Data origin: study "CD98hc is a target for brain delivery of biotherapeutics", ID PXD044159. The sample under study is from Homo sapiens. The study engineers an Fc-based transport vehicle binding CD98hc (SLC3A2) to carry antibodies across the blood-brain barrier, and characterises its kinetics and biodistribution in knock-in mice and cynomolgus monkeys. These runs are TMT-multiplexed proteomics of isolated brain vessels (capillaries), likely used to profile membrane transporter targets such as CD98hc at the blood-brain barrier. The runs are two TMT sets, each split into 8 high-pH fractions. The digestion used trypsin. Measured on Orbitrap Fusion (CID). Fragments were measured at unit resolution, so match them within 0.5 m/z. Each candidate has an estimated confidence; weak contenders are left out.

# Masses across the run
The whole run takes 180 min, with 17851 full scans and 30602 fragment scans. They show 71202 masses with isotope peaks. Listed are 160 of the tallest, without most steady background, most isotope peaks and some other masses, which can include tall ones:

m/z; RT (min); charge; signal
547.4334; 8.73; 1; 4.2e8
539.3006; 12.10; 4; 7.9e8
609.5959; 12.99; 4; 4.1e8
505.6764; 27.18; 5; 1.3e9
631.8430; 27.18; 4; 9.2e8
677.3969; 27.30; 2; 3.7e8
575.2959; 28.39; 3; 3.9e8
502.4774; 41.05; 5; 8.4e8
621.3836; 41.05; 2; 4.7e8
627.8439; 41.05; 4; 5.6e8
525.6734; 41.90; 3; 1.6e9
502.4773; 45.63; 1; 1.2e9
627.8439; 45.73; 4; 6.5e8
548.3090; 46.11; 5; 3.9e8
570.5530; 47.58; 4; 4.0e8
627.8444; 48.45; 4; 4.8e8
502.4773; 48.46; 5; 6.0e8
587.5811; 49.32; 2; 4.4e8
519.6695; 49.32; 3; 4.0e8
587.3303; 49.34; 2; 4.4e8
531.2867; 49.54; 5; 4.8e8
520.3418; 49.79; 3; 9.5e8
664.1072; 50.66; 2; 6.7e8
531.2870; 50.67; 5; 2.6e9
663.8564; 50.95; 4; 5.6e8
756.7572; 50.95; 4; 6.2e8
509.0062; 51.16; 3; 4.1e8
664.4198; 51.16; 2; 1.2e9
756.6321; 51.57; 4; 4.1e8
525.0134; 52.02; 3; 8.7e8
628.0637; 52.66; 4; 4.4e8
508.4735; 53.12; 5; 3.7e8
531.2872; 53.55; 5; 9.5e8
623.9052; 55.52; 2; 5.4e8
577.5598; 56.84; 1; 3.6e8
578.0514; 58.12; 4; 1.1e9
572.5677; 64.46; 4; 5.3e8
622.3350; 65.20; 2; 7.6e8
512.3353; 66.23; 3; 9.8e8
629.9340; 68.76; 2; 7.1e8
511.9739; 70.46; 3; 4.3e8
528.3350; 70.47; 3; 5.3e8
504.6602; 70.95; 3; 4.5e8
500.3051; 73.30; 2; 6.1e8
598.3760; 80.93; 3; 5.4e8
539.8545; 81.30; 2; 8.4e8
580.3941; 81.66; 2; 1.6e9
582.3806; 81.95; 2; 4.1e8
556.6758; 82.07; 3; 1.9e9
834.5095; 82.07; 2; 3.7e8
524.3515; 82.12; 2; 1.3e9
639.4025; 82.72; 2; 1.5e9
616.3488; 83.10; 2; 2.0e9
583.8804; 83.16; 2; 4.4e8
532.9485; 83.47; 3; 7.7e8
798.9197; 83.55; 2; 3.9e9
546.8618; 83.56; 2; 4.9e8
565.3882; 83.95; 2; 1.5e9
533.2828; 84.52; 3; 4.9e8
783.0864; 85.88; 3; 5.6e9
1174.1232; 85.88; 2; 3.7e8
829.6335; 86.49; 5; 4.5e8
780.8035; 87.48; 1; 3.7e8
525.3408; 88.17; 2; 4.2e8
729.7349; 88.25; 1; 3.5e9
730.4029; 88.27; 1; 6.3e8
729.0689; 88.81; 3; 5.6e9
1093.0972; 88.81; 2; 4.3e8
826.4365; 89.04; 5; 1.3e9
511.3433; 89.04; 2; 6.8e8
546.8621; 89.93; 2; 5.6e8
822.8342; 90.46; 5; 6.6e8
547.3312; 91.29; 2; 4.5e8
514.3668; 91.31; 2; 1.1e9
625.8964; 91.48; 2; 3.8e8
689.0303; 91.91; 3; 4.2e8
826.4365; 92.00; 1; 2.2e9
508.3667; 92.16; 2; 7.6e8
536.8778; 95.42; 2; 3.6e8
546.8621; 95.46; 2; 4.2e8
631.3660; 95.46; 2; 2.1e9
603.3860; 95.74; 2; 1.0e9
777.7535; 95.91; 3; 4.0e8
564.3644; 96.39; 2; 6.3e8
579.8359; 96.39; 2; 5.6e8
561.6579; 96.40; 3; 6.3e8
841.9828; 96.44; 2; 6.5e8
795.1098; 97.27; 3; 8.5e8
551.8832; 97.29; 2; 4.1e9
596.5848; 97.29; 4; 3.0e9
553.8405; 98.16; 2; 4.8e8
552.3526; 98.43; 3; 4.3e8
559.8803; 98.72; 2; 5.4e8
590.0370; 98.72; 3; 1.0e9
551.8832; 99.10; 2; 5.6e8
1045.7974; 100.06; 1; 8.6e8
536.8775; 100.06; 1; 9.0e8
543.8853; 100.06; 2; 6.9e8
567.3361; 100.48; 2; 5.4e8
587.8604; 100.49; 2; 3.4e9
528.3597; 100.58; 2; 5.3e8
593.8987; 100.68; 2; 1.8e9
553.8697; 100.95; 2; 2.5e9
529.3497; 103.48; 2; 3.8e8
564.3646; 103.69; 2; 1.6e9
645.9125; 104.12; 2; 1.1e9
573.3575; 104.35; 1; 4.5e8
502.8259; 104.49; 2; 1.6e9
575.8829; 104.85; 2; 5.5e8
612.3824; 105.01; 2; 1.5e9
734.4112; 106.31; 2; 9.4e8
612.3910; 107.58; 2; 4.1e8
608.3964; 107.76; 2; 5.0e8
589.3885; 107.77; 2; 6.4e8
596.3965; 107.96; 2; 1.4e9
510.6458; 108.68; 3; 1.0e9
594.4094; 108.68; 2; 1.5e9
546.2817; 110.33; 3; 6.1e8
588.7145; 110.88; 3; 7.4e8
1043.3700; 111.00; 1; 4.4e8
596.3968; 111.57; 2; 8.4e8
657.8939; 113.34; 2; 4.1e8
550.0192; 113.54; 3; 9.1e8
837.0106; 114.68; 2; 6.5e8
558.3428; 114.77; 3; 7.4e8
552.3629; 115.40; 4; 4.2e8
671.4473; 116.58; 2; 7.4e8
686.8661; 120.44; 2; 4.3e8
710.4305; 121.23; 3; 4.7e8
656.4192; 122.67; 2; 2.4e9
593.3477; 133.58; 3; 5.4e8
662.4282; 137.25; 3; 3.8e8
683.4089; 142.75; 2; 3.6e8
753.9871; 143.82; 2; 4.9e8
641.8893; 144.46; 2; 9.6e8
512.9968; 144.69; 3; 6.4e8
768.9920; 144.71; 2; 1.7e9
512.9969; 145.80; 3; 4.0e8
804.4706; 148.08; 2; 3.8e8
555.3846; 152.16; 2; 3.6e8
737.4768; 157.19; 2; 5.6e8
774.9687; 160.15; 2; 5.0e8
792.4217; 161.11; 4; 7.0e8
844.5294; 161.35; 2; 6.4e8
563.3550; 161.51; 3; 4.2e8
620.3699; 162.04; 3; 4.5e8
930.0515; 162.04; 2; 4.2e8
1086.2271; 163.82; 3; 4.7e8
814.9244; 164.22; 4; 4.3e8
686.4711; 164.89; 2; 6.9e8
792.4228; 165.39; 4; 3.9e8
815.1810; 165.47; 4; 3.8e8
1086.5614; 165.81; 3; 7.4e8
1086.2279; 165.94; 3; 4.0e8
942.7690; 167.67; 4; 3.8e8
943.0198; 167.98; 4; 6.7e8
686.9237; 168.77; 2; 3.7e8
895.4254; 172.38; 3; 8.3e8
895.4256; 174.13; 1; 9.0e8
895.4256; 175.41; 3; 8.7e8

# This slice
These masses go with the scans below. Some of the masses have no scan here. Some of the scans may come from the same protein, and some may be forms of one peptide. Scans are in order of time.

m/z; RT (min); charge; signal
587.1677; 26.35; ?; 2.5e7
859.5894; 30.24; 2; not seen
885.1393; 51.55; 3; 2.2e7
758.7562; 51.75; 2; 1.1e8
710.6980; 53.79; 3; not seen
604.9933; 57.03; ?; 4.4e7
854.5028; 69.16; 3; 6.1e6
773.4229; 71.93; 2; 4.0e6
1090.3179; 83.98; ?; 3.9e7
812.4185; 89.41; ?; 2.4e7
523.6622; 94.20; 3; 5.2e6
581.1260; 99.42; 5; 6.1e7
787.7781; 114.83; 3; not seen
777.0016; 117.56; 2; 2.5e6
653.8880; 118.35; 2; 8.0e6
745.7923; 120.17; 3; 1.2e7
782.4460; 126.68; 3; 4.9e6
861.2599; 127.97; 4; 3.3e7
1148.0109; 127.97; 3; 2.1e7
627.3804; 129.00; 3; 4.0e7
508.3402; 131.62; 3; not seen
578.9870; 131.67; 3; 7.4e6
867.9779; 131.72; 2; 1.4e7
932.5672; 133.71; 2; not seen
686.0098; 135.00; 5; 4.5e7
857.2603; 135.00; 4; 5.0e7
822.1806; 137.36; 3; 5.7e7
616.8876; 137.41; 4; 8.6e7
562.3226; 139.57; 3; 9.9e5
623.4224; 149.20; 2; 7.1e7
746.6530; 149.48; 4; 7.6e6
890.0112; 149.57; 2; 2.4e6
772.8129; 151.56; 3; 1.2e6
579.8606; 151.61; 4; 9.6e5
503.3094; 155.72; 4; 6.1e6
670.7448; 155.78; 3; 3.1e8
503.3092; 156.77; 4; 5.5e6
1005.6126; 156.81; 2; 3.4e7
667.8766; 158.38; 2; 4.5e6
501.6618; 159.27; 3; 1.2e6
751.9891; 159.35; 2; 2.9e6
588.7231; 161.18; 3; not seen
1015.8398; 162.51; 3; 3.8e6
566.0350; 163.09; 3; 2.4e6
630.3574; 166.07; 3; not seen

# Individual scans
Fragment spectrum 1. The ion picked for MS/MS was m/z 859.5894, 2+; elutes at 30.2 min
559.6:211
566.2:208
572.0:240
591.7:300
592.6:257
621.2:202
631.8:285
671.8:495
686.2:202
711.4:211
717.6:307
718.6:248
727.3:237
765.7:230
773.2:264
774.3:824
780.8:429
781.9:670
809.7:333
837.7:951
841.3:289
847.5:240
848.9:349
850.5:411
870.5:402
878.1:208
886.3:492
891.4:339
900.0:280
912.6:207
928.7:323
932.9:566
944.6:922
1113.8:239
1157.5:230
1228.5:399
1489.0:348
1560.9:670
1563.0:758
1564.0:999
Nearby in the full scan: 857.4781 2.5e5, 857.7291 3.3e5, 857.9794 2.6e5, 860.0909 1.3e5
Peptide call: [+229.1629]-K[+229.1629]K[+229.1629]PTVTK[+229.1629], 95%
Protein: Translocating chain-associated membrane protein 1 (TRAM1, Q15629)
Interpreted peaks:
- b2, 944.6
- y5, 774.3
- parent-H2O²⁺, 850.5
- b4²⁺, 572.0
- y6-H2O, 1113.8
- a1, 559.6
- y6²⁺, 566.2

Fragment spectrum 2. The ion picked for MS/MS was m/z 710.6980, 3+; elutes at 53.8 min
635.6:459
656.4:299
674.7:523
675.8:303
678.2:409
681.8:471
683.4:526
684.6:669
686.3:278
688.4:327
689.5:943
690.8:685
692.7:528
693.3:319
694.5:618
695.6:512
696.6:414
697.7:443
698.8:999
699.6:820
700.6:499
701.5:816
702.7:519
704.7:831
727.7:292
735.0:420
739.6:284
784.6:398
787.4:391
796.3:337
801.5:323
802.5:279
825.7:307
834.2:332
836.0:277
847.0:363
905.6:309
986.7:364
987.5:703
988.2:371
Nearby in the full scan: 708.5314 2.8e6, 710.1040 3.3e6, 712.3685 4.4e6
Peptide call: none found

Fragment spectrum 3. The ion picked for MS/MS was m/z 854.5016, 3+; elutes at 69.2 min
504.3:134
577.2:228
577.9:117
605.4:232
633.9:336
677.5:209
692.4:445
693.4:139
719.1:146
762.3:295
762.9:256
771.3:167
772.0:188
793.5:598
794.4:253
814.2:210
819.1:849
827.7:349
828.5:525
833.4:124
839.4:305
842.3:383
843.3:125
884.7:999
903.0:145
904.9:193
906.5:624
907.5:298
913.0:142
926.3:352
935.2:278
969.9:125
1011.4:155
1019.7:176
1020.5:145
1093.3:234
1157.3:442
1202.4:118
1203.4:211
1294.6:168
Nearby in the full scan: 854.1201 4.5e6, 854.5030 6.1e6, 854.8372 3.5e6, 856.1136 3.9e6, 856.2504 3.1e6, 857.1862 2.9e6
Peptide call: no reliable match

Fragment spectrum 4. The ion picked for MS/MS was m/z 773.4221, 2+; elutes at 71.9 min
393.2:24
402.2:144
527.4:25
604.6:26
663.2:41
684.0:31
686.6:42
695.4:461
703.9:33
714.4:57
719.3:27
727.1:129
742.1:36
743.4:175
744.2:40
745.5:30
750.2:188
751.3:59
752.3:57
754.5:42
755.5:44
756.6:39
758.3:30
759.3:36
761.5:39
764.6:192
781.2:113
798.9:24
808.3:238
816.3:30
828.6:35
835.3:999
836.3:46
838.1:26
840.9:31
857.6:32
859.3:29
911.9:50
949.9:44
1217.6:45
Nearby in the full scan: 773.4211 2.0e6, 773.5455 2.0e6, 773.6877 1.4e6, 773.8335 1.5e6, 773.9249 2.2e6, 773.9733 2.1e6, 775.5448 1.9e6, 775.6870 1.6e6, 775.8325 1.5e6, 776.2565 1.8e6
Peptide call: [+229.1629]-YFFTSVSRPGR, 90%
Protein: HLA class I histocompatibility antigen, A alpha chain (HLA-A, P04439)
Interpreted peaks:
- parent-H2O²⁺, 764.6
- b8, 1217.6
- b5-H2O, 857.6
- y7, 758.3
- b1, 393.2

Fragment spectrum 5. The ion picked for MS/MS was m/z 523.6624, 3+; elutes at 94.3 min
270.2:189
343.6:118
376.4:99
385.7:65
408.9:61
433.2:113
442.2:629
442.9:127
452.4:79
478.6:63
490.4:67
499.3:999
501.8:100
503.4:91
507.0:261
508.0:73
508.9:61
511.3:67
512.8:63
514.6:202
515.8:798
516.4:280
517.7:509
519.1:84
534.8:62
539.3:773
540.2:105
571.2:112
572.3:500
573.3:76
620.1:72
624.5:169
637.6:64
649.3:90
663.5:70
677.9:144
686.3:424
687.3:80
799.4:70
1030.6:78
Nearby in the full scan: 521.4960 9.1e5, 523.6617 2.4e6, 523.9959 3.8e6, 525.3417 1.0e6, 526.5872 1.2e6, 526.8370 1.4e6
Peptide call: TLK[+229.1629]PTLFPAVPR, 99%
Protein: Long-chain-fatty-acid--CoA ligase 5 (ACSL5, Q9ULC5)
Interpreted peaks:
- y9²⁺, 499.3
- b7²⁺, 515.8
- y5, 539.3
- y4, 442.2
- parent-H2O³⁺, 517.7
- b3, 572.3
- y6, 686.3
- b7-H2O²⁺, 507.0
- y5²⁺, 270.2
- y10²⁺, 677.9
- y6²⁺, 343.6
- b6-H2O²⁺, 433.2
- y5 isotope, 540.2
- b10²⁺, 649.3
- y6 isotope, 687.3
- y10³⁺, 452.4
- b7, 1030.6
- b3 isotope, 573.3
- y7, 799.4
- b5²⁺, 385.7

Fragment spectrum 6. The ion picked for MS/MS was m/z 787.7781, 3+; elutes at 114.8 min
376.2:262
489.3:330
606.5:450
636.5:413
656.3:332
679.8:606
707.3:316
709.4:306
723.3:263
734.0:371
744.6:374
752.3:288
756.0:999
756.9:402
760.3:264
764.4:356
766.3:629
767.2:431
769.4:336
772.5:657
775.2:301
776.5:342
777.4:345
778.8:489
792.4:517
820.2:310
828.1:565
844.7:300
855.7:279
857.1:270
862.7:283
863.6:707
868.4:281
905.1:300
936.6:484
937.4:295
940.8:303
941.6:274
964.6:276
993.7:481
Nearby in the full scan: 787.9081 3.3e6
Peptide call: [+229.1629]-GAM[+15.9949]ITHQNIVSN[+0.9840]AAAFLK[+229.1629], 45%; [+229.1629]-GAM[+15.9949]ITHQ[+0.9840]NIVSNAAAFLK[+229.1629], 20%; [+229.1629]-GAM[+15.9949]ITHQN[+0.9840]IVSNAAAFLK[+229.1629], 20%; another sequence or form, 15%
Protein: Long-chain-fatty-acid--CoA ligase 5 (ACSL5, Q9ULC5)
Interpreted peaks for the leading candidate:
- b15²⁺, 863.6
- b14²⁺, 828.1
- b13²⁺, 792.4
- b17²⁺, 993.7
- b9²⁺, 606.5
- y3, 636.5
- b10²⁺, 656.3
- y2, 489.3
- y4, 707.3
- y7, 964.6
- y1, 376.2

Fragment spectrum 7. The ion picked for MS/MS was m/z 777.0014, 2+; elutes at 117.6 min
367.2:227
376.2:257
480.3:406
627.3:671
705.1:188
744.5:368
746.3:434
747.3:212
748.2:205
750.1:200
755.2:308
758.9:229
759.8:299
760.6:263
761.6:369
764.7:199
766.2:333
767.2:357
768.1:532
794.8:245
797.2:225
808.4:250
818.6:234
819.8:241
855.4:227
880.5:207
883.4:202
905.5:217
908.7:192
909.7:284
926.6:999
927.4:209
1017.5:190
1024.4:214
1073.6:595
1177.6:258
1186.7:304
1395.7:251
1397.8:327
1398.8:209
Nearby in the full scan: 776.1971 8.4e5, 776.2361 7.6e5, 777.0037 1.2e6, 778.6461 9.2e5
Peptide call: [+229.1629]-HLFPIQVIK[+229.1629], 95%
Protein: WD repeat-containing protein 7 (WDR7, Q9Y4E6)
Interpreted peaks:
- y6, 926.6
- b3, 627.3
- y7, 1073.6
- parent-H2O²⁺, 768.1
- b2, 480.3
- y8, 1186.7
- b8, 1177.6
- y1, 376.2
- b1, 367.2
- y6 isotope, 927.4

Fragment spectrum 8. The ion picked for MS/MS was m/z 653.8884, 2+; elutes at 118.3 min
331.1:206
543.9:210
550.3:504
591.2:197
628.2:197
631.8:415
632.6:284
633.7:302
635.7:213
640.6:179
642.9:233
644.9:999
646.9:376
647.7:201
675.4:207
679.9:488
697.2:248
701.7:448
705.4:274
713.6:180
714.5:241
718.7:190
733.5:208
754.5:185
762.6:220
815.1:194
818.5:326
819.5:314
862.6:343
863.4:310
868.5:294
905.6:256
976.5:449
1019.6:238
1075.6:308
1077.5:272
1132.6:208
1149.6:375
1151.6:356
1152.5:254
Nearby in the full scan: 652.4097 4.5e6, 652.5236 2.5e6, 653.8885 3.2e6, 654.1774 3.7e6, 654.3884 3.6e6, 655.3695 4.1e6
Peptide call: QTDVFARLK[+229.1629], 45%; [+229.1629]-TFVQGLTVGR, 20%; another sequence or form, 35%
Protein: Intermembrane lipid transfer protein VPS13C (VPS13C, Q709C8), if the peptide is right
Interpreted peaks for the leading candidate:
- parent-H2O²⁺, 644.9
- b7, 818.5
- y5, 863.4
- y7, 1077.5
- b5, 591.2

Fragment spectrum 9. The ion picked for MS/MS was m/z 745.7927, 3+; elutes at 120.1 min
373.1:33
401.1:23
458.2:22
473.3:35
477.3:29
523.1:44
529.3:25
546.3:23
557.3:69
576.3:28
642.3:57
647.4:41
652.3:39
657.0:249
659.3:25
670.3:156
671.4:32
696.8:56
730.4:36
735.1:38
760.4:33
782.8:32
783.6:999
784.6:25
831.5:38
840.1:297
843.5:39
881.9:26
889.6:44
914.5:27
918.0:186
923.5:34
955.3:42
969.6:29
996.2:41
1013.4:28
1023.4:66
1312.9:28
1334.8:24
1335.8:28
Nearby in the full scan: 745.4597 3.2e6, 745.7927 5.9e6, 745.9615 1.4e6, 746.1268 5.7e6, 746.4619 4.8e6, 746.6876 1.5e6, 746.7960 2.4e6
Peptide call: FPGVGVLPGVPTGAGVK[+229.1629]PK[+229.1629], 99%
Protein: Elastin (ELN, P15502)
Interpreted peaks:
- y12²⁺, 783.6
- y13²⁺, 840.1
- y9²⁺, 657.0
- y15²⁺, 918.0
- b7, 670.3
- b6, 557.3
- a7, 642.3
- y14²⁺, 889.6
- y17²⁺, 996.2
- b7-H2O, 652.3
- y11²⁺, 735.1
- y2, 473.3
- b10, 923.5
- b7 isotope, 671.4
- y5-NH3, 969.6
- y9, 1312.9
- b17²⁺, 881.9
- b4, 401.1
- b5, 458.2

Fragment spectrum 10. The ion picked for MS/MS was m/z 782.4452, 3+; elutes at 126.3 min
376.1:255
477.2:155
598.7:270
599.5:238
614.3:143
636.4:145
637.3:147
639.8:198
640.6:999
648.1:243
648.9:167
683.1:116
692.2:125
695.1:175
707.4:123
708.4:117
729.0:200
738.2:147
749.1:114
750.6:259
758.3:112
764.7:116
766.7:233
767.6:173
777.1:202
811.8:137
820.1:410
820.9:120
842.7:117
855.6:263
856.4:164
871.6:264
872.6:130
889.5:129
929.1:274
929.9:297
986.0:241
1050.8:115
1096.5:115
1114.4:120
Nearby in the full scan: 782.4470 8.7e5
Peptide call: [+229.1629]-GAMITHQ[+0.9840]NIVSNAAAFLK[+229.1629], 45%; [+229.1629]-GAMITHQN[+0.9840]IVSNAAAFLK[+229.1629], 40%
Protein: Long-chain-fatty-acid--CoA ligase 5 (ACSL5, Q9ULC5)
Interpreted peaks for the leading candidate:
- b14²⁺, 820.1
- y15²⁺ or b16²⁺, 929.1
- b15²⁺, 855.6
- y1, 376.1
- y3, 636.4
- b11²⁺, 692.2
- y4, 707.4
- y8, 1050.8
- b12²⁺, 749.1

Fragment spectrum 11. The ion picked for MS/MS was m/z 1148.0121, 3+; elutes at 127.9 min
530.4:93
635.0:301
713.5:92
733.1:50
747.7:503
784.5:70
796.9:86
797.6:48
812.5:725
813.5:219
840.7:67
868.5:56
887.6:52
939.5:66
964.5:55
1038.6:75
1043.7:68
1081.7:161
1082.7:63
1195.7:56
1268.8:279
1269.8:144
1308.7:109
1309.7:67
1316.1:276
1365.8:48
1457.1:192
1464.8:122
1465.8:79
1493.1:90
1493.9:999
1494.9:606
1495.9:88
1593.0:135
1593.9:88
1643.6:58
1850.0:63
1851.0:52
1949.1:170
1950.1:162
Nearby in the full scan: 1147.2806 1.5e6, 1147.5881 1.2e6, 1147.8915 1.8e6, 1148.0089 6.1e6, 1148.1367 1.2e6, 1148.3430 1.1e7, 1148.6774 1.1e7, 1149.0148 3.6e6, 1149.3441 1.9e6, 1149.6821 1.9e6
Peptide call: [+229.1629]-AGAGLGGVP[+15.9949]GVGGLGVSAGAVVPQPGAGVK[+229.1629]PGK[+229.1629], 40%; another sequence or form, 60%
Protein: Elastin (ELN, P15502), if the peptide is right
Interpreted peaks:
- y11, 1493.9
- b8, 812.5
- y11 isotope, 1494.9
- y11²⁺, 747.7
- y9²⁺, 635.0
- y9, 1268.8
- y25²⁺, 1316.1
- b8 isotope, 813.5
- b30²⁺, 1457.1
- b22, 1949.1
- b22 isotope, 1950.1
- b11, 1081.7
- y9 isotope, 1269.8
- y12, 1593.0
- b16, 1464.8
- b14, 1308.7
- y3, 530.4
- b7, 713.5
- y12 isotope, 1593.9
- y12²⁺, 796.9
- b16 isotope, 1465.8
- a8, 784.5
- y6, 1043.7
- b14 isotope, 1309.7
- b19²⁺, 840.7
- b21, 1850.0
- b11 isotope, 1082.7
- b13, 1195.7
- b10-H2O, 964.5
- y4, 887.6
- b21 isotope, 1851.0
- b16²⁺, 733.1
- b15, 1365.8

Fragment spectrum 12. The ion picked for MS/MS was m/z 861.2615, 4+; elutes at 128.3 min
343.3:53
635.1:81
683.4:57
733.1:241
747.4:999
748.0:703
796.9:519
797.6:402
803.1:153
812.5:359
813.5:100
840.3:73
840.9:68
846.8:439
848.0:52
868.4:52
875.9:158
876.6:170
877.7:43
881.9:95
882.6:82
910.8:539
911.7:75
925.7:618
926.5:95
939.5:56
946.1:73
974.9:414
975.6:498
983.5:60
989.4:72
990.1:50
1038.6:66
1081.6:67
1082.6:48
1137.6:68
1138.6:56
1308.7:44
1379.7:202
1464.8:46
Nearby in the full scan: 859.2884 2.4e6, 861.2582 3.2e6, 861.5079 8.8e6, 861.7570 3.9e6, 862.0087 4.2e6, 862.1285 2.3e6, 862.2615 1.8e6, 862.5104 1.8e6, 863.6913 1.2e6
Peptide call: [+229.1629]-AGAGLGGVP[+15.9949]GVGGLGVSAGAVVPQPGAGVK[+229.1629]PGK[+229.1629], 25%; another sequence or form, 75%
Protein: Elastin (ELN, P15502), if the peptide is right
Interpreted peaks:
- y11²⁺, 747.4
- b21²⁺ or b9, 925.7
- y26³⁺ or y15²⁺, 910.8
- y12²⁺, 796.9
- y13²⁺, 846.8
- b22²⁺, 974.9
- b8, 812.5
- b16²⁺, 733.1
- y10-NH3, 1379.7
- b20²⁺, 875.9
- b18-H2O²⁺, 803.1
- b8 isotope, 813.5
- y14²⁺, 881.9
- y9²⁺, 635.1
- y16²⁺, 946.1
- y17²⁺, 989.4
- b11, 1081.6
- b15²⁺, 683.4
- b11 isotope, 1082.6
- b16, 1464.8
- b14, 1308.7

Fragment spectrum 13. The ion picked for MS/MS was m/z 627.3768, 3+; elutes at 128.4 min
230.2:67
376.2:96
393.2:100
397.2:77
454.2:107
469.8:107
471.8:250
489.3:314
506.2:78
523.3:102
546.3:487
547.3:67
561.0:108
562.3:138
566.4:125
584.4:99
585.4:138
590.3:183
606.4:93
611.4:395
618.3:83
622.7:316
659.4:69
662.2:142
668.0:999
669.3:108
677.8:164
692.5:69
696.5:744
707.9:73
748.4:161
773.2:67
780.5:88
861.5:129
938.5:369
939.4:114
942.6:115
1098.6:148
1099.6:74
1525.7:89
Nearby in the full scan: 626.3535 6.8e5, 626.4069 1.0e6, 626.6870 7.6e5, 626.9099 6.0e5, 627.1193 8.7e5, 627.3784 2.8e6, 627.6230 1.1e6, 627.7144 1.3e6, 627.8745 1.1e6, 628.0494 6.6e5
Peptide call: [+229.1629]-GVP[+15.9949]GLP[+15.9949]GVP[+15.9949]GLLGP[+15.9949]K[+229.1629], 70%; another sequence or form, 30%
Protein: Collagen alpha-1(VIII) chain (COL8A1, P27658), if the peptide is right
Interpreted peaks:
- b12²⁺, 668.0
- b13²⁺, 696.5
- y3, 546.3
- b11²⁺, 611.4
- b8, 938.5
- y2, 489.3
- y7²⁺, 471.8
- y13²⁺, 748.4
- y9, 1098.6
- y7, 942.6
- b8 isotope, 939.4
- b5, 669.3
- b8²⁺, 469.8
- y1, 376.2
- y10²⁺, 606.4
- y9 isotope, 1099.6
- y4, 659.4
- y3 isotope, 547.3

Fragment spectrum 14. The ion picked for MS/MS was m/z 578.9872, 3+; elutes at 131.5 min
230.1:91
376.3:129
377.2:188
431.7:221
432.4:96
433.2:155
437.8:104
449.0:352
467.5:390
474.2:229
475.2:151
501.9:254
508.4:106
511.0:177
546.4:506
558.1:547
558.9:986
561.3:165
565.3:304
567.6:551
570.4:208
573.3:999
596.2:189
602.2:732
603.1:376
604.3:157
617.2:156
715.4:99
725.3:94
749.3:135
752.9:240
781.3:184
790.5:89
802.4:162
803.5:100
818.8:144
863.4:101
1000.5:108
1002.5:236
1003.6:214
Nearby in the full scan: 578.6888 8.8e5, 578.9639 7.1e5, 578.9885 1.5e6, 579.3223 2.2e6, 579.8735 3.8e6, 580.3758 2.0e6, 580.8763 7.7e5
Peptide call: [+229.1629]-QFPFLASIQNQGR, 90%
Protein: Azurocidin (AZU1, P20160)
Interpreted peaks:
- parent-H2O³⁺, 573.3
- y5 or b3, 602.2
- y10²⁺ or b8²⁺, 567.6
- b6²⁺, 467.5
- b7-H2O²⁺, 501.9
- b11²⁺, 752.9
- b7-H2O, 1002.5
- y4, 474.2
- b12²⁺, 781.3
- b7²⁺, 511.0
- y7, 802.4
- b4, 749.3
- y7 isotope, 803.5
- y6, 715.4

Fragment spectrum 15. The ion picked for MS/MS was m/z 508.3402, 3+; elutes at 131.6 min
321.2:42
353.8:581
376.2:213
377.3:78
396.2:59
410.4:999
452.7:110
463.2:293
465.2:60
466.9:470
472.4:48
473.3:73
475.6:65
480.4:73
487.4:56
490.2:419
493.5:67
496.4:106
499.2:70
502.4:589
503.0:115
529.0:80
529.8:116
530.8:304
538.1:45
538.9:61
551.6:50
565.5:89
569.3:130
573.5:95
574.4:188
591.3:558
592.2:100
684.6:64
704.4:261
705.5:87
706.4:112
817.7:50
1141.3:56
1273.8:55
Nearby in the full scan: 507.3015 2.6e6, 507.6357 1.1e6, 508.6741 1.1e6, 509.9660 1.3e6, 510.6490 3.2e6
Peptide call: [+229.1629]-LLLHLIQSK[+229.1629], 99%
Protein: BLOC-2 complex member HPS5 (HPS5, Q9UPZ3)
Interpreted peaks:
- b5²⁺, 410.4
- parent-H2O³⁺, 502.4
- b4²⁺, 353.8
- y3, 591.3
- b6²⁺, 466.9
- b7²⁺, 530.8
- y2, 463.2
- y4, 704.4
- y1, 376.2
- b8²⁺, 574.4
- b3, 569.3
- b4, 706.4
- y3 isotope, 592.2
- b8-H2O²⁺, 565.5
- y4 isotope, 705.5
- y1 isotope, 377.3

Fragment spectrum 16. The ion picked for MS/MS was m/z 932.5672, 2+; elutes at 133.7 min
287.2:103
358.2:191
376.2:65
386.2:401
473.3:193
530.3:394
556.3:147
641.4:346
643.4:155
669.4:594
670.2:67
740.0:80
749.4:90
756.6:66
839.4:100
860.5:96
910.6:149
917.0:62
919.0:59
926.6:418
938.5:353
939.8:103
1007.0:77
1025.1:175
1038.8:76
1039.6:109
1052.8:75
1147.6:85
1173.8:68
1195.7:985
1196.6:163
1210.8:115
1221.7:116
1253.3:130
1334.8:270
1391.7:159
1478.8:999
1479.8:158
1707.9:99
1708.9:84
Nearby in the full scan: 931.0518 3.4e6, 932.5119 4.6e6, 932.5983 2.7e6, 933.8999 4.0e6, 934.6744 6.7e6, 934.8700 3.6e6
Peptide call: [+229.1629]-GVP[+15.9949]GLP[+15.9949]GVP[+15.9949]GLLGPK[+229.1629], 75%; another sequence or form, 25%
Protein: Collagen alpha-1(VIII) chain (COL8A1, P27658), if the peptide is right
Interpreted peaks:
- y13, 1478.8
- y10, 1195.7
- b5, 669.4
- y7, 926.6
- b2, 386.2
- y3, 530.3
- b8, 938.5
- a5, 641.4
- b12, 1334.8
- y2, 473.3
- a2 or y1-H2O, 358.2
- y10 isotope, 1196.6
- b13, 1391.7
- y13 isotope, 1479.8
- y4, 643.4
- a8, 910.6
- b4, 556.3
- b11, 1221.7
- b1, 287.2
- b7, 839.4
- y13²⁺, 740.0
- b5 isotope, 670.2
- y5, 756.6
- y1, 376.2

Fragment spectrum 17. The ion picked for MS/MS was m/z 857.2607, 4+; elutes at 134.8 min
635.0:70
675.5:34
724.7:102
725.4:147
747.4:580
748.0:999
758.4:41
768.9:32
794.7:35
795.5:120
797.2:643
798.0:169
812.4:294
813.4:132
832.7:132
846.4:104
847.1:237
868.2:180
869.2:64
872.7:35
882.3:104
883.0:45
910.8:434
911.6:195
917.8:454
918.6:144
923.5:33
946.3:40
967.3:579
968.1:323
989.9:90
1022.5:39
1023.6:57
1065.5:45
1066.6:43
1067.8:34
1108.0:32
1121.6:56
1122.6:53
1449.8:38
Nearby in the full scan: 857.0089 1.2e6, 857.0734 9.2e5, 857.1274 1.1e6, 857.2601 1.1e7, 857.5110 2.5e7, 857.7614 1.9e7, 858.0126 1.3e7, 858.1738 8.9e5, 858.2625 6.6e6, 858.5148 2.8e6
Peptide call: [+229.1629]-AGAGLGGVPGVGGLGVSAGAVVPQPGAGVK[+229.1629]PGK[+229.1629], 90%
Protein: Elastin (ELN, P15502)
Interpreted peaks:
- y12²⁺, 797.2
- y11²⁺, 747.4
- b22²⁺, 967.3
- b21²⁺, 917.8
- y15²⁺, 910.8
- b8, 812.4
- b20²⁺, 868.2
- b16²⁺, 725.4
- b8 isotope, 813.4
- b19²⁺, 832.7
- y14²⁺, 882.3
- y13²⁺, 846.4
- y17²⁺, 989.9
- y9²⁺, 635.0
- b11, 1065.5
- y16²⁺, 946.3

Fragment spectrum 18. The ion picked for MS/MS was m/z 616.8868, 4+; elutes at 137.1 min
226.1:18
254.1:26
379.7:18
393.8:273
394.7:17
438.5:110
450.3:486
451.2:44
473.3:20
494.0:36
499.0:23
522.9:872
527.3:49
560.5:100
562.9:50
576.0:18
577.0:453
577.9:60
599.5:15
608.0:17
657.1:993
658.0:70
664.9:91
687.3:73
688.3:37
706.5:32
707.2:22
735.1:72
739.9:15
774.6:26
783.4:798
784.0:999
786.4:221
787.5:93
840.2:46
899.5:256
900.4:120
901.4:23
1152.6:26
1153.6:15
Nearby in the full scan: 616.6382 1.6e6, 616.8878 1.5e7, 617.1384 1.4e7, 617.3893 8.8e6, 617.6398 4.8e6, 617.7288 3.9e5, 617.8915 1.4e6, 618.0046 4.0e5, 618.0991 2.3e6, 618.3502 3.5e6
Against scan 9, the neutral mass is about 229.16 Da heavier. Shared peaks include that scan's y2, y9²⁺, y11²⁺, y12²⁺ and y13²⁺. Moved by the same mass: that scan's b5 to 687.3, b6 to 786.4, b7 to 899.5, b10 to 1152.6.
Peptide call: [+229.1629]-FPGVGVLPGVPTGAGVK[+229.1629]PK[+229.1629], 99%
Protein: Elastin (ELN, P15502)
Interpreted peaks:
- y9²⁺, 657.1
- y12³⁺, 522.9
- y12²⁺, 783.4
- b7²⁺, 450.3
- b10²⁺, 577.0
- b6²⁺, 393.8
- b7, 899.5
- b6, 786.4
- b7 isotope, 900.4
- y9³⁺, 438.5
- y13³⁺, 560.5
- b6 isotope, 787.5
- b5, 687.3
- y11²⁺, 735.1
- b9²⁺, 527.3
- y13²⁺, 840.2
- b5 isotope, 688.3
- y5²⁺, 494.0
- y10²⁺, 706.5
- y12-H2O²⁺, 774.6
- b10, 1152.6
- y2, 473.3
- b10 isotope, 1153.6

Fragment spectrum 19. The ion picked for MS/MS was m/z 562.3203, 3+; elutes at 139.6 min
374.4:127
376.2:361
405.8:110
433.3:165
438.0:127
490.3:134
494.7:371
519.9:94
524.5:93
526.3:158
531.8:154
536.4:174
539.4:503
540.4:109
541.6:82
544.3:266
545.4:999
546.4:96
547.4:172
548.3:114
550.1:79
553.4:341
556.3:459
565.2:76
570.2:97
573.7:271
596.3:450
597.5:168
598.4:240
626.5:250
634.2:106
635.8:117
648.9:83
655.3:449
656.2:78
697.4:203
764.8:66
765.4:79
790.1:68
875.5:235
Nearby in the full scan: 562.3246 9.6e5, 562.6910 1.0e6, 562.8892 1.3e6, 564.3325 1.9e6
Peptide call: [+229.1629]-MC[+57.0215]LLQITGYK[+229.1629], 99%
Protein: ELMO domain-containing protein 2 (ELMOD2, Q8IZ81)
Interpreted peaks:
- b7²⁺, 545.4
- y2, 539.4
- parent-H2O³⁺, 556.3
- y3, 596.3
- b9²⁺, 655.3
- b6²⁺, 494.7
- y1, 376.2
- b5, 875.5
- y4, 697.4
- b7-H2O²⁺, 536.4
- y3 isotope, 597.5
- y7²⁺, 526.3
- y5²⁺, 405.8
- y2 isotope, 540.4

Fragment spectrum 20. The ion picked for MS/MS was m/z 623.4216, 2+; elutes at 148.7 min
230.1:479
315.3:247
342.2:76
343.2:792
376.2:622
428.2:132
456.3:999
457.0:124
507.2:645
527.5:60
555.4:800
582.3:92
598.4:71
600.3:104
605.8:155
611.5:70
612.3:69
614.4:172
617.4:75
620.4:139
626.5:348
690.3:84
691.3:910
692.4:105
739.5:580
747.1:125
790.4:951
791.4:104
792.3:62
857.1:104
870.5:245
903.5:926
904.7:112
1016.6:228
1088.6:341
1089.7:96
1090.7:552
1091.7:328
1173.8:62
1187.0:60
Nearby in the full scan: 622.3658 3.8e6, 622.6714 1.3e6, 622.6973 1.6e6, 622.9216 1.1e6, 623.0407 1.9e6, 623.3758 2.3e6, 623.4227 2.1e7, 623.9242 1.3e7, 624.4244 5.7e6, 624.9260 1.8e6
Peptide call: [+229.1629]-LIVALMK[+229.1629], 90%; [+229.1629]-ILVAIMK[+229.1629], 10%
Protein: Annexin A5 (ANXA5, P08758) (or a close relative)
Interpreted peaks for the leading candidate:
- b2, 456.3
- y5, 790.4
- y6, 903.5
- y4, 691.3
- b3, 555.4
- b1, 343.2
- y2, 507.2
- y1, 376.2
- b5, 739.5
- b4, 626.5
- a1, 315.3
- b6, 870.5
- parent-H2O²⁺, 614.4
- y3, 620.4
- a2, 428.2
- y6 isotope, 904.7
- y4 isotope, 692.4
- y5 isotope, 791.4
- a4, 598.4
- a3, 527.5

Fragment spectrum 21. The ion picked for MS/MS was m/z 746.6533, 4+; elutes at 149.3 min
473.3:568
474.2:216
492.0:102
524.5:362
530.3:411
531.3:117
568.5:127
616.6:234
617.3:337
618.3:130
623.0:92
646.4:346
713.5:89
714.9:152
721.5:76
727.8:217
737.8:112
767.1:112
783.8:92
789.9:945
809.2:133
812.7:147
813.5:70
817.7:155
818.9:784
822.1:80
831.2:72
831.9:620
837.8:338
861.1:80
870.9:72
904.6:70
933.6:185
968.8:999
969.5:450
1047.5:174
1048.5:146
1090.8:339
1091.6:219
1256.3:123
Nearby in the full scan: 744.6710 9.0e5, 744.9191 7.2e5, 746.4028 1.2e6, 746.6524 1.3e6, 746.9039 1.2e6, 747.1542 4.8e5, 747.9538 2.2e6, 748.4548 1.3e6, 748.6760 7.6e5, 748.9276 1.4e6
Peptide call: [+229.1629]-QLLHNFPPDQLTSSGAPFWSGPK[+229.1629] via the M+1 peak, 85%; another sequence or form, 15%
Protein: Ubiquitin-like modifier-activating enzyme 1 (UBA1, P22314)
Interpreted peaks:
- b16²⁺, 968.8
- y2, 473.3
- y3, 530.3
- y7²⁺, 524.5
- b9²⁺, 646.4
- b18²⁺, 1090.8
- y4, 617.3
- y2 isotope, 474.2
- y7, 1047.5
- b12²⁺, 817.7
- y7 isotope, 1048.5
- y4 isotope, 618.3
- y3 isotope, 531.3
- b11²⁺, 767.1
- b6²⁺, 492.0
- b13²⁺, 861.1
- b4, 721.5
- b14²⁺, 904.6

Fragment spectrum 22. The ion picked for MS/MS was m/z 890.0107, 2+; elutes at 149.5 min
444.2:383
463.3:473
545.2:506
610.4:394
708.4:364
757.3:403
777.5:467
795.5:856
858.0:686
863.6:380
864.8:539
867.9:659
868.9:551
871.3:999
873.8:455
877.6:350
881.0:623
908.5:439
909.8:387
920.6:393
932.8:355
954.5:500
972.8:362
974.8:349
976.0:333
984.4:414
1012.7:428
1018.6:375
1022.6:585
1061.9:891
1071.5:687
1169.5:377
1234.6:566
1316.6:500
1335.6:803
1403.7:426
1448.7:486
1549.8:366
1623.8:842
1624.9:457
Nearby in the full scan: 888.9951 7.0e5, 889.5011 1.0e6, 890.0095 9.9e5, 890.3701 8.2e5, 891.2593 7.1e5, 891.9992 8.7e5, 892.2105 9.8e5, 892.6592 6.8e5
Peptide call: [+229.1629]-TITYSINFFSK[+229.1629], 99%
Protein: 4'-phosphopantetheine phosphatase (PANK4, Q9NVE7)
Interpreted peaks:
- y5, 871.3
- b5, 795.5
- y9, 1335.6
- y7, 1071.5
- parent-H2O²⁺, 881.0
- b7, 1022.6
- y8, 1234.6
- b3, 545.2
- b9, 1316.6
- y10, 1448.7
- y2, 463.3
- b6, 908.5
- b10, 1403.7
- y6, 984.4
- y4, 757.3
- y3, 610.4
- b2, 444.2
- b8, 1169.5
- b4, 708.4

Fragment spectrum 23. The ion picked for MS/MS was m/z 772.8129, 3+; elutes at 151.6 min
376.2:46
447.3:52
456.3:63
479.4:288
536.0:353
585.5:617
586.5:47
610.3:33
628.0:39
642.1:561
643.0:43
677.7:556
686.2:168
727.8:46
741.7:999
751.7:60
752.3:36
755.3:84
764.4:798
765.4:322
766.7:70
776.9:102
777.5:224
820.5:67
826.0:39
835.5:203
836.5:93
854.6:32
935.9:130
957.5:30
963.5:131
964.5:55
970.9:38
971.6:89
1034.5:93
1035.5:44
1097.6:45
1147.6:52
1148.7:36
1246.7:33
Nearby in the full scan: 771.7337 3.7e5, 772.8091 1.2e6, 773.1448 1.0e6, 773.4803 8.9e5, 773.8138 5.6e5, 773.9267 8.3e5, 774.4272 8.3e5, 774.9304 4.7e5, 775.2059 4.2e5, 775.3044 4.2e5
Peptide call: [+229.1629]-LLPPGIHIVIAQAPGYAK[+229.1629], 99%
Protein: Carboxypeptidase Z (CPZ, Q66K79)
Interpreted peaks:
- b12²⁺, 741.7
- y5, 764.4
- b9²⁺, 585.5
- b10²⁺, 642.1
- b11²⁺, 677.7
- b8²⁺, 536.0
- y5 isotope, 765.4
- b7²⁺, 479.4
- y6, 835.5
- y7, 963.5
- b16²⁺, 935.9
- b13²⁺, 776.9
- y8, 1034.5
- y6 isotope, 836.5
- b6, 820.5
- b2, 456.3
- y7 isotope, 964.5
- y2, 447.3
- y9, 1147.6
- y1, 376.2
- y8 isotope, 1035.5
- b17²⁺, 970.9
- y9 isotope, 1148.7
- y3, 610.3
- y10, 1246.7
- b7, 957.5

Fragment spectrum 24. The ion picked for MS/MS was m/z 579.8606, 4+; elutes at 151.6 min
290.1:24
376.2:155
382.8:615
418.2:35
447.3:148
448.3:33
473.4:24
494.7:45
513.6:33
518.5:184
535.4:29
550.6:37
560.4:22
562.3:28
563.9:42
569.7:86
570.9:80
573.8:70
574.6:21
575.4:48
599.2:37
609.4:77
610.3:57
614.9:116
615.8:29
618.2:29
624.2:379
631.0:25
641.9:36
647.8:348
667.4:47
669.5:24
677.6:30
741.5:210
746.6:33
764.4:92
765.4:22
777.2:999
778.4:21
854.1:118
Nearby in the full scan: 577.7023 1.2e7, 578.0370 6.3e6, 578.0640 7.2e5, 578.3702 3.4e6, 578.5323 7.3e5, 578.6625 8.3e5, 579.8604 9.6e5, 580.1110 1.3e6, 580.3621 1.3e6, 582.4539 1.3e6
The same neutral mass as scan 23, in a different charge state and at about the same time. Recurring here: scan 23's b10²⁺, b11²⁺, b12²⁺, b13²⁺, y1, y2 and y5.
Peptide call: [+229.1629]-LLPPGIHIVIAQAPGYAK[+229.1629], 99%
Protein: Carboxypeptidase Z (CPZ, Q66K79)
Interpreted peaks:
- b13²⁺, 777.2
- y5²⁺, 382.8
- y10²⁺, 624.2
- b12²⁺, 741.5
- y1, 376.2
- y2, 447.3
- b15²⁺, 854.1
- y10-H2O²⁺, 614.9
- y5, 764.4
- y4, 667.4
- b10²⁺, 641.9
- y6²⁺, 418.2
- y2 isotope, 448.3
- b11²⁺, 677.6
- b3-H2O, 535.4
- y5 isotope, 765.4

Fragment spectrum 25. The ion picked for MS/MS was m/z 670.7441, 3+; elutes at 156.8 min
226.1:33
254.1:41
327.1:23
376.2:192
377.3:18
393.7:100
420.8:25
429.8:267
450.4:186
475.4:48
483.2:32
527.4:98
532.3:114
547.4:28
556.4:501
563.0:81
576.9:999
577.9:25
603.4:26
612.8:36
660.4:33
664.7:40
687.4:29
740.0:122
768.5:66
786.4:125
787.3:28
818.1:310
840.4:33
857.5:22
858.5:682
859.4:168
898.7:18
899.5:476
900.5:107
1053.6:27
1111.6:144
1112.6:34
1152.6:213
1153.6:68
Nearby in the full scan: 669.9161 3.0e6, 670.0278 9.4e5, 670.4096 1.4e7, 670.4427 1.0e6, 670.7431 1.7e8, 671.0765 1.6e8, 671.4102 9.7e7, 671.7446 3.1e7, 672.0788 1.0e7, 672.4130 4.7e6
Relative to scan 18, the neutral mass is about 454.31 Da lighter. Shared peaks include scan 18's b5, b6, b6²⁺, b7, b7²⁺, b9²⁺, b10 and b10²⁺. Moved by the same mass, divided by the ion's charge: scan 18's y9²⁺ to 429.8 (y7²⁺ here), y12²⁺ to 556.4 (y10²⁺ here), y13²⁺ to 612.8 (y11²⁺ here).
Peptide call: [+229.1629]-FPGVGVLPGVPTGAGVK[+229.1629], 99%
Protein: Elastin (ELN, P15502)
Interpreted peaks:
- b10²⁺, 576.9
- y7, 858.5
- y10²⁺, 556.4
- b7, 899.5
- b16²⁺, 818.1
- y7²⁺, 429.8
- b10, 1152.6
- y1, 376.2
- b7²⁺, 450.4
- y7 isotope, 859.4
- y10, 1111.6
- b6, 786.4
- b14²⁺, 740.0
- y3, 532.3
- b7 isotope, 900.5
- b6²⁺, 393.7
- b9²⁺, 527.4
- b10 isotope, 1153.6
- y2, 475.4
- parent-H2O³⁺, 664.7
- y11²⁺, 612.8
- y10 isotope, 1112.6
- y7-H2O, 840.4
- y5, 660.4
- b5, 687.4
- b6 isotope, 787.3
- y10-H2O²⁺, 547.4
- b9, 1053.6
- y4, 603.4

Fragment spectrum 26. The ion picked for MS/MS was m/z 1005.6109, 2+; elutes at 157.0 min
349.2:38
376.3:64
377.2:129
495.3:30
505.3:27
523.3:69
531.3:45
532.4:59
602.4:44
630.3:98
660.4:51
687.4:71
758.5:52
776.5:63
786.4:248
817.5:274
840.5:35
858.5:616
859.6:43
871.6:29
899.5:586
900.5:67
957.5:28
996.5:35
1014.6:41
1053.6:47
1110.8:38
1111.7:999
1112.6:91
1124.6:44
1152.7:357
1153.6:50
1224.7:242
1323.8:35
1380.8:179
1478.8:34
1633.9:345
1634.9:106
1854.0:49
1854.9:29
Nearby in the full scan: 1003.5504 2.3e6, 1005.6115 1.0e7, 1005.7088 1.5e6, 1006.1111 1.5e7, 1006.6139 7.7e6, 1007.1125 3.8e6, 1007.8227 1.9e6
The same neutral mass as scan 25, at another charge and at about the same time. Shared peaks include that scan's b7, b9, b10, y1, y3, y5, y7 and y10.
Peptide call: [+229.1629]-FPGVGVLPGVPTGAGVK[+229.1629], 99%
Protein: Elastin (ELN, P15502)
Interpreted peaks:
- y10, 1111.7
- y7, 858.5
- b7, 899.5
- b10, 1152.7
- y16, 1633.9
- y16²⁺, 817.5
- b6, 786.4
- y11, 1224.7
- y13, 1380.8
- b1, 377.2
- b4, 630.3
- y10 isotope, 1112.6
- b5, 687.4
- b7 isotope, 900.5
- y1, 376.3
- y3, 532.4
- a6, 758.5
- y5, 660.4
- b10 isotope, 1153.6
- b9, 1053.6
- b3, 531.3
- a4, 602.4
- a10, 1124.6
- y7 isotope, 859.6
- y9, 1014.6
- a1, 349.2
- y7-H2O, 840.5
- y12, 1323.8
- b14, 1478.8
- a7, 871.6
- y8, 957.5

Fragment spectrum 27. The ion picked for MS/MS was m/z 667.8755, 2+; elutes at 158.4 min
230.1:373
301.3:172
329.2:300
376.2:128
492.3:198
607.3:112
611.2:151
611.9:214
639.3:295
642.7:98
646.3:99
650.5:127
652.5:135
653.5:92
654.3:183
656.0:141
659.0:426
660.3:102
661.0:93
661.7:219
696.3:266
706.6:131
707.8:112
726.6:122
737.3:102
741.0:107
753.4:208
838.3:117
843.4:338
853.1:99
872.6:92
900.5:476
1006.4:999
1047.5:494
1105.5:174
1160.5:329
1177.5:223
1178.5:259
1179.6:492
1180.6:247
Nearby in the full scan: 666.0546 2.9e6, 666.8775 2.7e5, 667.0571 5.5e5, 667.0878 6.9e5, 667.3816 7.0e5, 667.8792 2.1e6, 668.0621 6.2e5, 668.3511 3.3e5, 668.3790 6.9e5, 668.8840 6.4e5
Peptide call: [+229.1629]-VYFGGFFIR, 99%
Protein: 4'-phosphopantetheine phosphatase (PANK4, Q9NVE7)
Interpreted peaks:
- y8, 1006.4
- b7, 1047.5
- b6, 900.5
- parent-H2O²⁺, 659.0
- y7, 843.4
- b8, 1160.5
- b1, 329.2
- y5 or b3, 639.3
- y6, 696.3
- b5, 753.4
- b2, 492.3
- a1, 301.3
- a3, 611.2

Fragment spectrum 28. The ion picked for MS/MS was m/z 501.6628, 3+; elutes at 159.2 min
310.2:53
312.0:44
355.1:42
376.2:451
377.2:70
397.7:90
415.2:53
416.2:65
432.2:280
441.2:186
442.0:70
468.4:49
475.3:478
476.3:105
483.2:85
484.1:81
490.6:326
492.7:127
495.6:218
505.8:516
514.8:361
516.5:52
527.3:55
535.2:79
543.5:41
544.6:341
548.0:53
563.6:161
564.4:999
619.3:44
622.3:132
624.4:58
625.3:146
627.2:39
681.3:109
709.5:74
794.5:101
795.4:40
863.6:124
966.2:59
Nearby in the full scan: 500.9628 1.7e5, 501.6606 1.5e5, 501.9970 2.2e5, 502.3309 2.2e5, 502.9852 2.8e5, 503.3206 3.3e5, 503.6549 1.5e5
Peptide call: [+229.1629]-ALPIGISFVK[+229.1629], 99%
Protein: WD repeat-containing protein 17 (WDR17, Q8IZU2)
Interpreted peaks:
- b9²⁺, 564.4
- b8-H2O²⁺, 505.8
- y2, 475.3
- y1, 376.2
- b8²⁺, 514.8
- b7-H2O²⁺, 432.2
- parent-H2O³⁺, 495.6
- b7²⁺, 441.2
- y3, 622.3
- b7-H2O, 863.6
- b5, 681.3
- y2 isotope, 476.3
- b6, 794.5
- b6²⁺, 397.7
- a3, 483.2
- y4, 709.5
- y1 isotope, 377.2
- b4, 624.4
- b6 isotope, 795.4

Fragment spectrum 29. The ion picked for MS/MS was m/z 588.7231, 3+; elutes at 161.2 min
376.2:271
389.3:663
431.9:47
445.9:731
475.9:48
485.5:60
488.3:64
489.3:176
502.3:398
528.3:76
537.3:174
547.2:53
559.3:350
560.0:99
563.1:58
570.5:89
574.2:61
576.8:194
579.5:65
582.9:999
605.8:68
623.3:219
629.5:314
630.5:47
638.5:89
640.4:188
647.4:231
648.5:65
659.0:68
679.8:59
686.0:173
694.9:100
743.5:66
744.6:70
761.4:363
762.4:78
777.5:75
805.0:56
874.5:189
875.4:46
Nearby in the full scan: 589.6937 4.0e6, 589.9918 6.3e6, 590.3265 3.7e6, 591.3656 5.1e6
Peptide call: [+229.1629]-LAILHLINGTIK[+229.1629], 99%
Protein: Protein virilizer homolog (VIRMA, Q69YN4)
Interpreted peaks:
- parent-H2O³⁺, 582.9
- b6²⁺, 445.9
- b5²⁺, 389.3
- b7²⁺, 502.3
- y5, 761.4
- b8²⁺, 559.3
- b10-H2O²⁺, 629.5
- y1, 376.2
- y4, 647.4
- y6, 874.5
- b4, 640.4
- y2, 489.3
- b11-H2O²⁺, 686.0
- b11²⁺, 694.9
- b10²⁺, 638.5
- y5 isotope, 762.4
- b5, 777.5
- y5-H2O, 743.5
- y4 isotope, 648.5
- y6 isotope, 875.4

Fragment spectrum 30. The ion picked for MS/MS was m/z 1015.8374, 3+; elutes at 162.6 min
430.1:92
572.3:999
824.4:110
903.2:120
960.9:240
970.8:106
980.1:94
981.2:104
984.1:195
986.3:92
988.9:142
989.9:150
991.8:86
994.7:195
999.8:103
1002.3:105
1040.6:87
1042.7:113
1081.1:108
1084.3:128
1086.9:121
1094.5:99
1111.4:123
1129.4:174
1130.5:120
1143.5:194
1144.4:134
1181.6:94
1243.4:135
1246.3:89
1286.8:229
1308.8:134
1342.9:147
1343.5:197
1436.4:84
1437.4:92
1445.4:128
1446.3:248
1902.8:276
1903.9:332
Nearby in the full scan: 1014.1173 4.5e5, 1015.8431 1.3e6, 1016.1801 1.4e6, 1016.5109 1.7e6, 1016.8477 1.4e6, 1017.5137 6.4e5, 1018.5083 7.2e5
Peptide call: [+229.1629]-MLSGGFGYSPFLSITDGNMPGTRPASR, 90%
Protein: Myeloid leukemia factor 2 (MLF2, Q15773)
Interpreted peaks:
- y11²⁺, 572.3
- b16 isotope, 1903.9
- b16, 1902.8
- y25²⁺, 1286.8
- y26²⁺, 1343.5
- y11, 1143.5
- b9, 1129.4
- y24²⁺, 1243.4
- y11 isotope, 1144.4
- b23²⁺, 1308.8
- y20²⁺, 1084.3
- b9-H2O, 1111.4
- b9 isotope, 1130.5
- y8-NH3, 824.4
- y19²⁺, 1002.3
- b19-H2O²⁺ or b19-NH3²⁺, 1094.5
- y4, 430.1
- b26²⁺, 1436.4

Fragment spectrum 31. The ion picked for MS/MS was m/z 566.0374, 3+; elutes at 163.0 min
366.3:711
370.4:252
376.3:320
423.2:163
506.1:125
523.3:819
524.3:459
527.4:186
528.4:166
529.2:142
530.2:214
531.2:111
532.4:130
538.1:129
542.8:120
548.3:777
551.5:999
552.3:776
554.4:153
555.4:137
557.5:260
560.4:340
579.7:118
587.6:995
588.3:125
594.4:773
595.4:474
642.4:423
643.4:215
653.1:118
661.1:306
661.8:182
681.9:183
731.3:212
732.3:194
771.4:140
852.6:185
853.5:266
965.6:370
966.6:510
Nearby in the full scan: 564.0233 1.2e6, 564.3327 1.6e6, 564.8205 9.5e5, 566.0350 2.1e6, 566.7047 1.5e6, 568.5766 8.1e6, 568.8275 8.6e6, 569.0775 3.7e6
Peptide call: [+229.1629]-SVIIPLLHAFK[+229.1629], 99%
Protein: Lysosomal-trafficking regulator (LYST, Q99698)
Interpreted peaks:
- b9²⁺, 587.6
- y2, 523.3
- y3, 594.4
- y4²⁺, 366.3
- b4, 642.4
- b7, 965.6
- y1, 376.3
- b10²⁺, 661.1
- b5²⁺, 370.4
- b4 isotope, 643.4
- y4, 731.3
- b6, 852.6
- y5²⁺, 423.2
- b8-H2O²⁺, 542.8

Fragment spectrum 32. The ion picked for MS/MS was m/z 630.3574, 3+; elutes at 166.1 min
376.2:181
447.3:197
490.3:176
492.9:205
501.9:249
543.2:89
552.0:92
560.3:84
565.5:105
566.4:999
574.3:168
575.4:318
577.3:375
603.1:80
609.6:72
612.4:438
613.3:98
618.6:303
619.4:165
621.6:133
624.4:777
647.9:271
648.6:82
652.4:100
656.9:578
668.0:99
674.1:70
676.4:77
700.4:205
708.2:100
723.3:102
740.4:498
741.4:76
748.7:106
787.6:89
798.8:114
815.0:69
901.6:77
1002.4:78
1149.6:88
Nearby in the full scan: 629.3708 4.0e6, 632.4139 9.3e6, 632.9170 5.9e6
Peptide call: [+229.1629]-MSLIINTFYSNK[+229.1629], 99%
Protein: Heat shock protein HSP 90-beta (HSP90AB1, P08238) (or a close relative)
Interpreted peaks:
- b8-H2O²⁺, 566.4
- parent-H2O³⁺, 624.4
- b9²⁺, 656.9
- y4, 740.4
- y3, 577.3
- b8²⁺, 575.4
- b9-H2O²⁺, 647.9
- b7²⁺, 501.9
- b7-H2O²⁺, 492.9
- b10²⁺, 700.4
- y1, 376.2
- y2, 490.3
- y4-NH3, 723.3
- y7²⁺, 552.0
- b5, 787.6
- b8, 1149.6
- y3-NH3, 560.3
- b7, 1002.4
- b6, 901.6
- y4 isotope, 741.4
- b4, 674.1

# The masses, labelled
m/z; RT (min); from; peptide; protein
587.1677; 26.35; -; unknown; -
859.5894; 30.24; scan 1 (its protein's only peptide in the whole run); [+229.1629]-K[+229.1629]K[+229.1629]PTVTK[+229.1629]; TRAM1 (rests on one peptide)
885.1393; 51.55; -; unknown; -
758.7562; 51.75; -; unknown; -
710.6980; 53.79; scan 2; unknown; -
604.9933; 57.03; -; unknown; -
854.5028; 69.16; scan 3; unknown; -
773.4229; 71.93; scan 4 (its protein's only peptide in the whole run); [+229.1629]-YFFTSVSRPGR; HLA-A (rests on one peptide)
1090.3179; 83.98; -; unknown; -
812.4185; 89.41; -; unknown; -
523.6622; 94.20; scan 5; TLK[+229.1629]PTLFPAVPR; ACSL5
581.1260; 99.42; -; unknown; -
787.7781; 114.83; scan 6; [+229.1629]-GAM[+15.9949]ITHQNIVSN[+0.9840]AAAFLK[+229.1629] (site uncertain); ACSL5
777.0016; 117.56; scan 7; [+229.1629]-HLFPIQVIK[+229.1629]; WDR7
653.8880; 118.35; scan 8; QTDVFARLK[+229.1629] (only a guess); VPS13C, if the peptide is right
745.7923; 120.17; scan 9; FPGVGVLPGVPTGAGVK[+229.1629]PK[+229.1629]; ELN
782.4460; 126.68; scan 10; [+229.1629]-GAMITHQ[+0.9840]NIVSNAAAFLK[+229.1629] (site uncertain); ACSL5
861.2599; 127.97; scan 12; [+229.1629]-AGAGLGGVP[+15.9949]GVGGLGVSAGAVVPQPGAGVK[+229.1629]PGK[+229.1629] (only a guess); ELN, if the peptide is right
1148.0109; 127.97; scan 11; [+229.1629]-AGAGLGGVP[+15.9949]GVGGLGVSAGAVVPQPGAGVK[+229.1629]PGK[+229.1629] (only a guess); ELN, if the peptide is right
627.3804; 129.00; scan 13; [+229.1629]-GVP[+15.9949]GLP[+15.9949]GVP[+15.9949]GLLGP[+15.9949]K[+229.1629] (uncertain); COL8A1, if the peptide is right
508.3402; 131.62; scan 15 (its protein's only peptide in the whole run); [+229.1629]-LLLHLIQSK[+229.1629]; HPS5 (rests on one peptide)
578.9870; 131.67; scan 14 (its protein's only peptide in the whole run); [+229.1629]-QFPFLASIQNQGR; AZU1 (rests on one peptide)
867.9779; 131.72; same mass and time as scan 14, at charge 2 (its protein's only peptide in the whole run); [+229.1629]-QFPFLASIQNQGR; AZU1 (rests on one peptide)
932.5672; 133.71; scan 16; [+229.1629]-GVP[+15.9949]GLP[+15.9949]GVP[+15.9949]GLLGPK[+229.1629] (uncertain); COL8A1, if the peptide is right
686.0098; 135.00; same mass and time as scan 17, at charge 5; [+229.1629]-AGAGLGGVPGVGGLGVSAGAVVPQPGAGVK[+229.1629]PGK[+229.1629]; ELN
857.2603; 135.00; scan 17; [+229.1629]-AGAGLGGVPGVGGLGVSAGAVVPQPGAGVK[+229.1629]PGK[+229.1629]; ELN
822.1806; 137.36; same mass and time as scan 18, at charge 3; [+229.1629]-FPGVGVLPGVPTGAGVK[+229.1629]PK[+229.1629]; ELN
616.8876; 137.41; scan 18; [+229.1629]-FPGVGVLPGVPTGAGVK[+229.1629]PK[+229.1629]; ELN
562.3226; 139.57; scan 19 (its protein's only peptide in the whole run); [+229.1629]-MC[+57.0215]LLQITGYK[+229.1629]; ELMOD2 (rests on one peptide)
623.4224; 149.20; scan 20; [+229.1629]-LIVALMK[+229.1629]; ANXA5 (or a close relative)
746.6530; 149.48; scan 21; [+229.1629]-QLLHNFPPDQLTSSGAPFWSGPK[+229.1629] via the M+1 peak; UBA1
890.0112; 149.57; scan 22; [+229.1629]-TITYSINFFSK[+229.1629]; PANK4
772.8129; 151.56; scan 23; [+229.1629]-LLPPGIHIVIAQAPGYAK[+229.1629]; CPZ
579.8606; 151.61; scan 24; [+229.1629]-LLPPGIHIVIAQAPGYAK[+229.1629]; CPZ
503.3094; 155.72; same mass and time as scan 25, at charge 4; [+229.1629]-FPGVGVLPGVPTGAGVK[+229.1629]; ELN
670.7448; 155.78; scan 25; [+229.1629]-FPGVGVLPGVPTGAGVK[+229.1629]; ELN
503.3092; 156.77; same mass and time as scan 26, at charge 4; [+229.1629]-FPGVGVLPGVPTGAGVK[+229.1629]; ELN
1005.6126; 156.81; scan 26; [+229.1629]-FPGVGVLPGVPTGAGVK[+229.1629]; ELN
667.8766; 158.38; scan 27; [+229.1629]-VYFGGFFIR; PANK4
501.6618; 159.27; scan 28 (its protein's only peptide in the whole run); [+229.1629]-ALPIGISFVK[+229.1629]; WDR17 (rests on one peptide)
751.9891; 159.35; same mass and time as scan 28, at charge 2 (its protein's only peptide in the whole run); [+229.1629]-ALPIGISFVK[+229.1629]; WDR17 (rests on one peptide)
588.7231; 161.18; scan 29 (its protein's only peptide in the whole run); [+229.1629]-LAILHLINGTIK[+229.1629]; VIRMA (rests on one peptide)
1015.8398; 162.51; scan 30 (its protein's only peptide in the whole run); [+229.1629]-MLSGGFGYSPFLSITDGNMPGTRPASR; MLF2 (rests on one peptide)
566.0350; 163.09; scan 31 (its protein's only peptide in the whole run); [+229.1629]-SVIIPLLHAFK[+229.1629]; LYST (rests on one peptide)
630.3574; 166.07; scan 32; [+229.1629]-MSLIINTFYSNK[+229.1629]; HSP90AB1 (or a close relative)

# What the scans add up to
- Scans 5, 6 and 10: 2 peptides of Long-chain-fatty-acid--CoA ligase 5 (ACSL5, Q9ULC5). These scans cover residues 270-287 and 342-353 of its 683 residues.
- Scans 9, 17, 18, 25 and 26: 3 peptides of Elastin (ELN, P15502). These scans cover residues 108-140 and 160-178 of its 786 residues. Scans 11 and 12 may belong here too.
- Scans 22 and 27: 2 peptides of 4'-phosphopantetheine phosphatase (PANK4, Q9NVE7). These scans cover residues 319-327 and 335-345 of its 773 residues.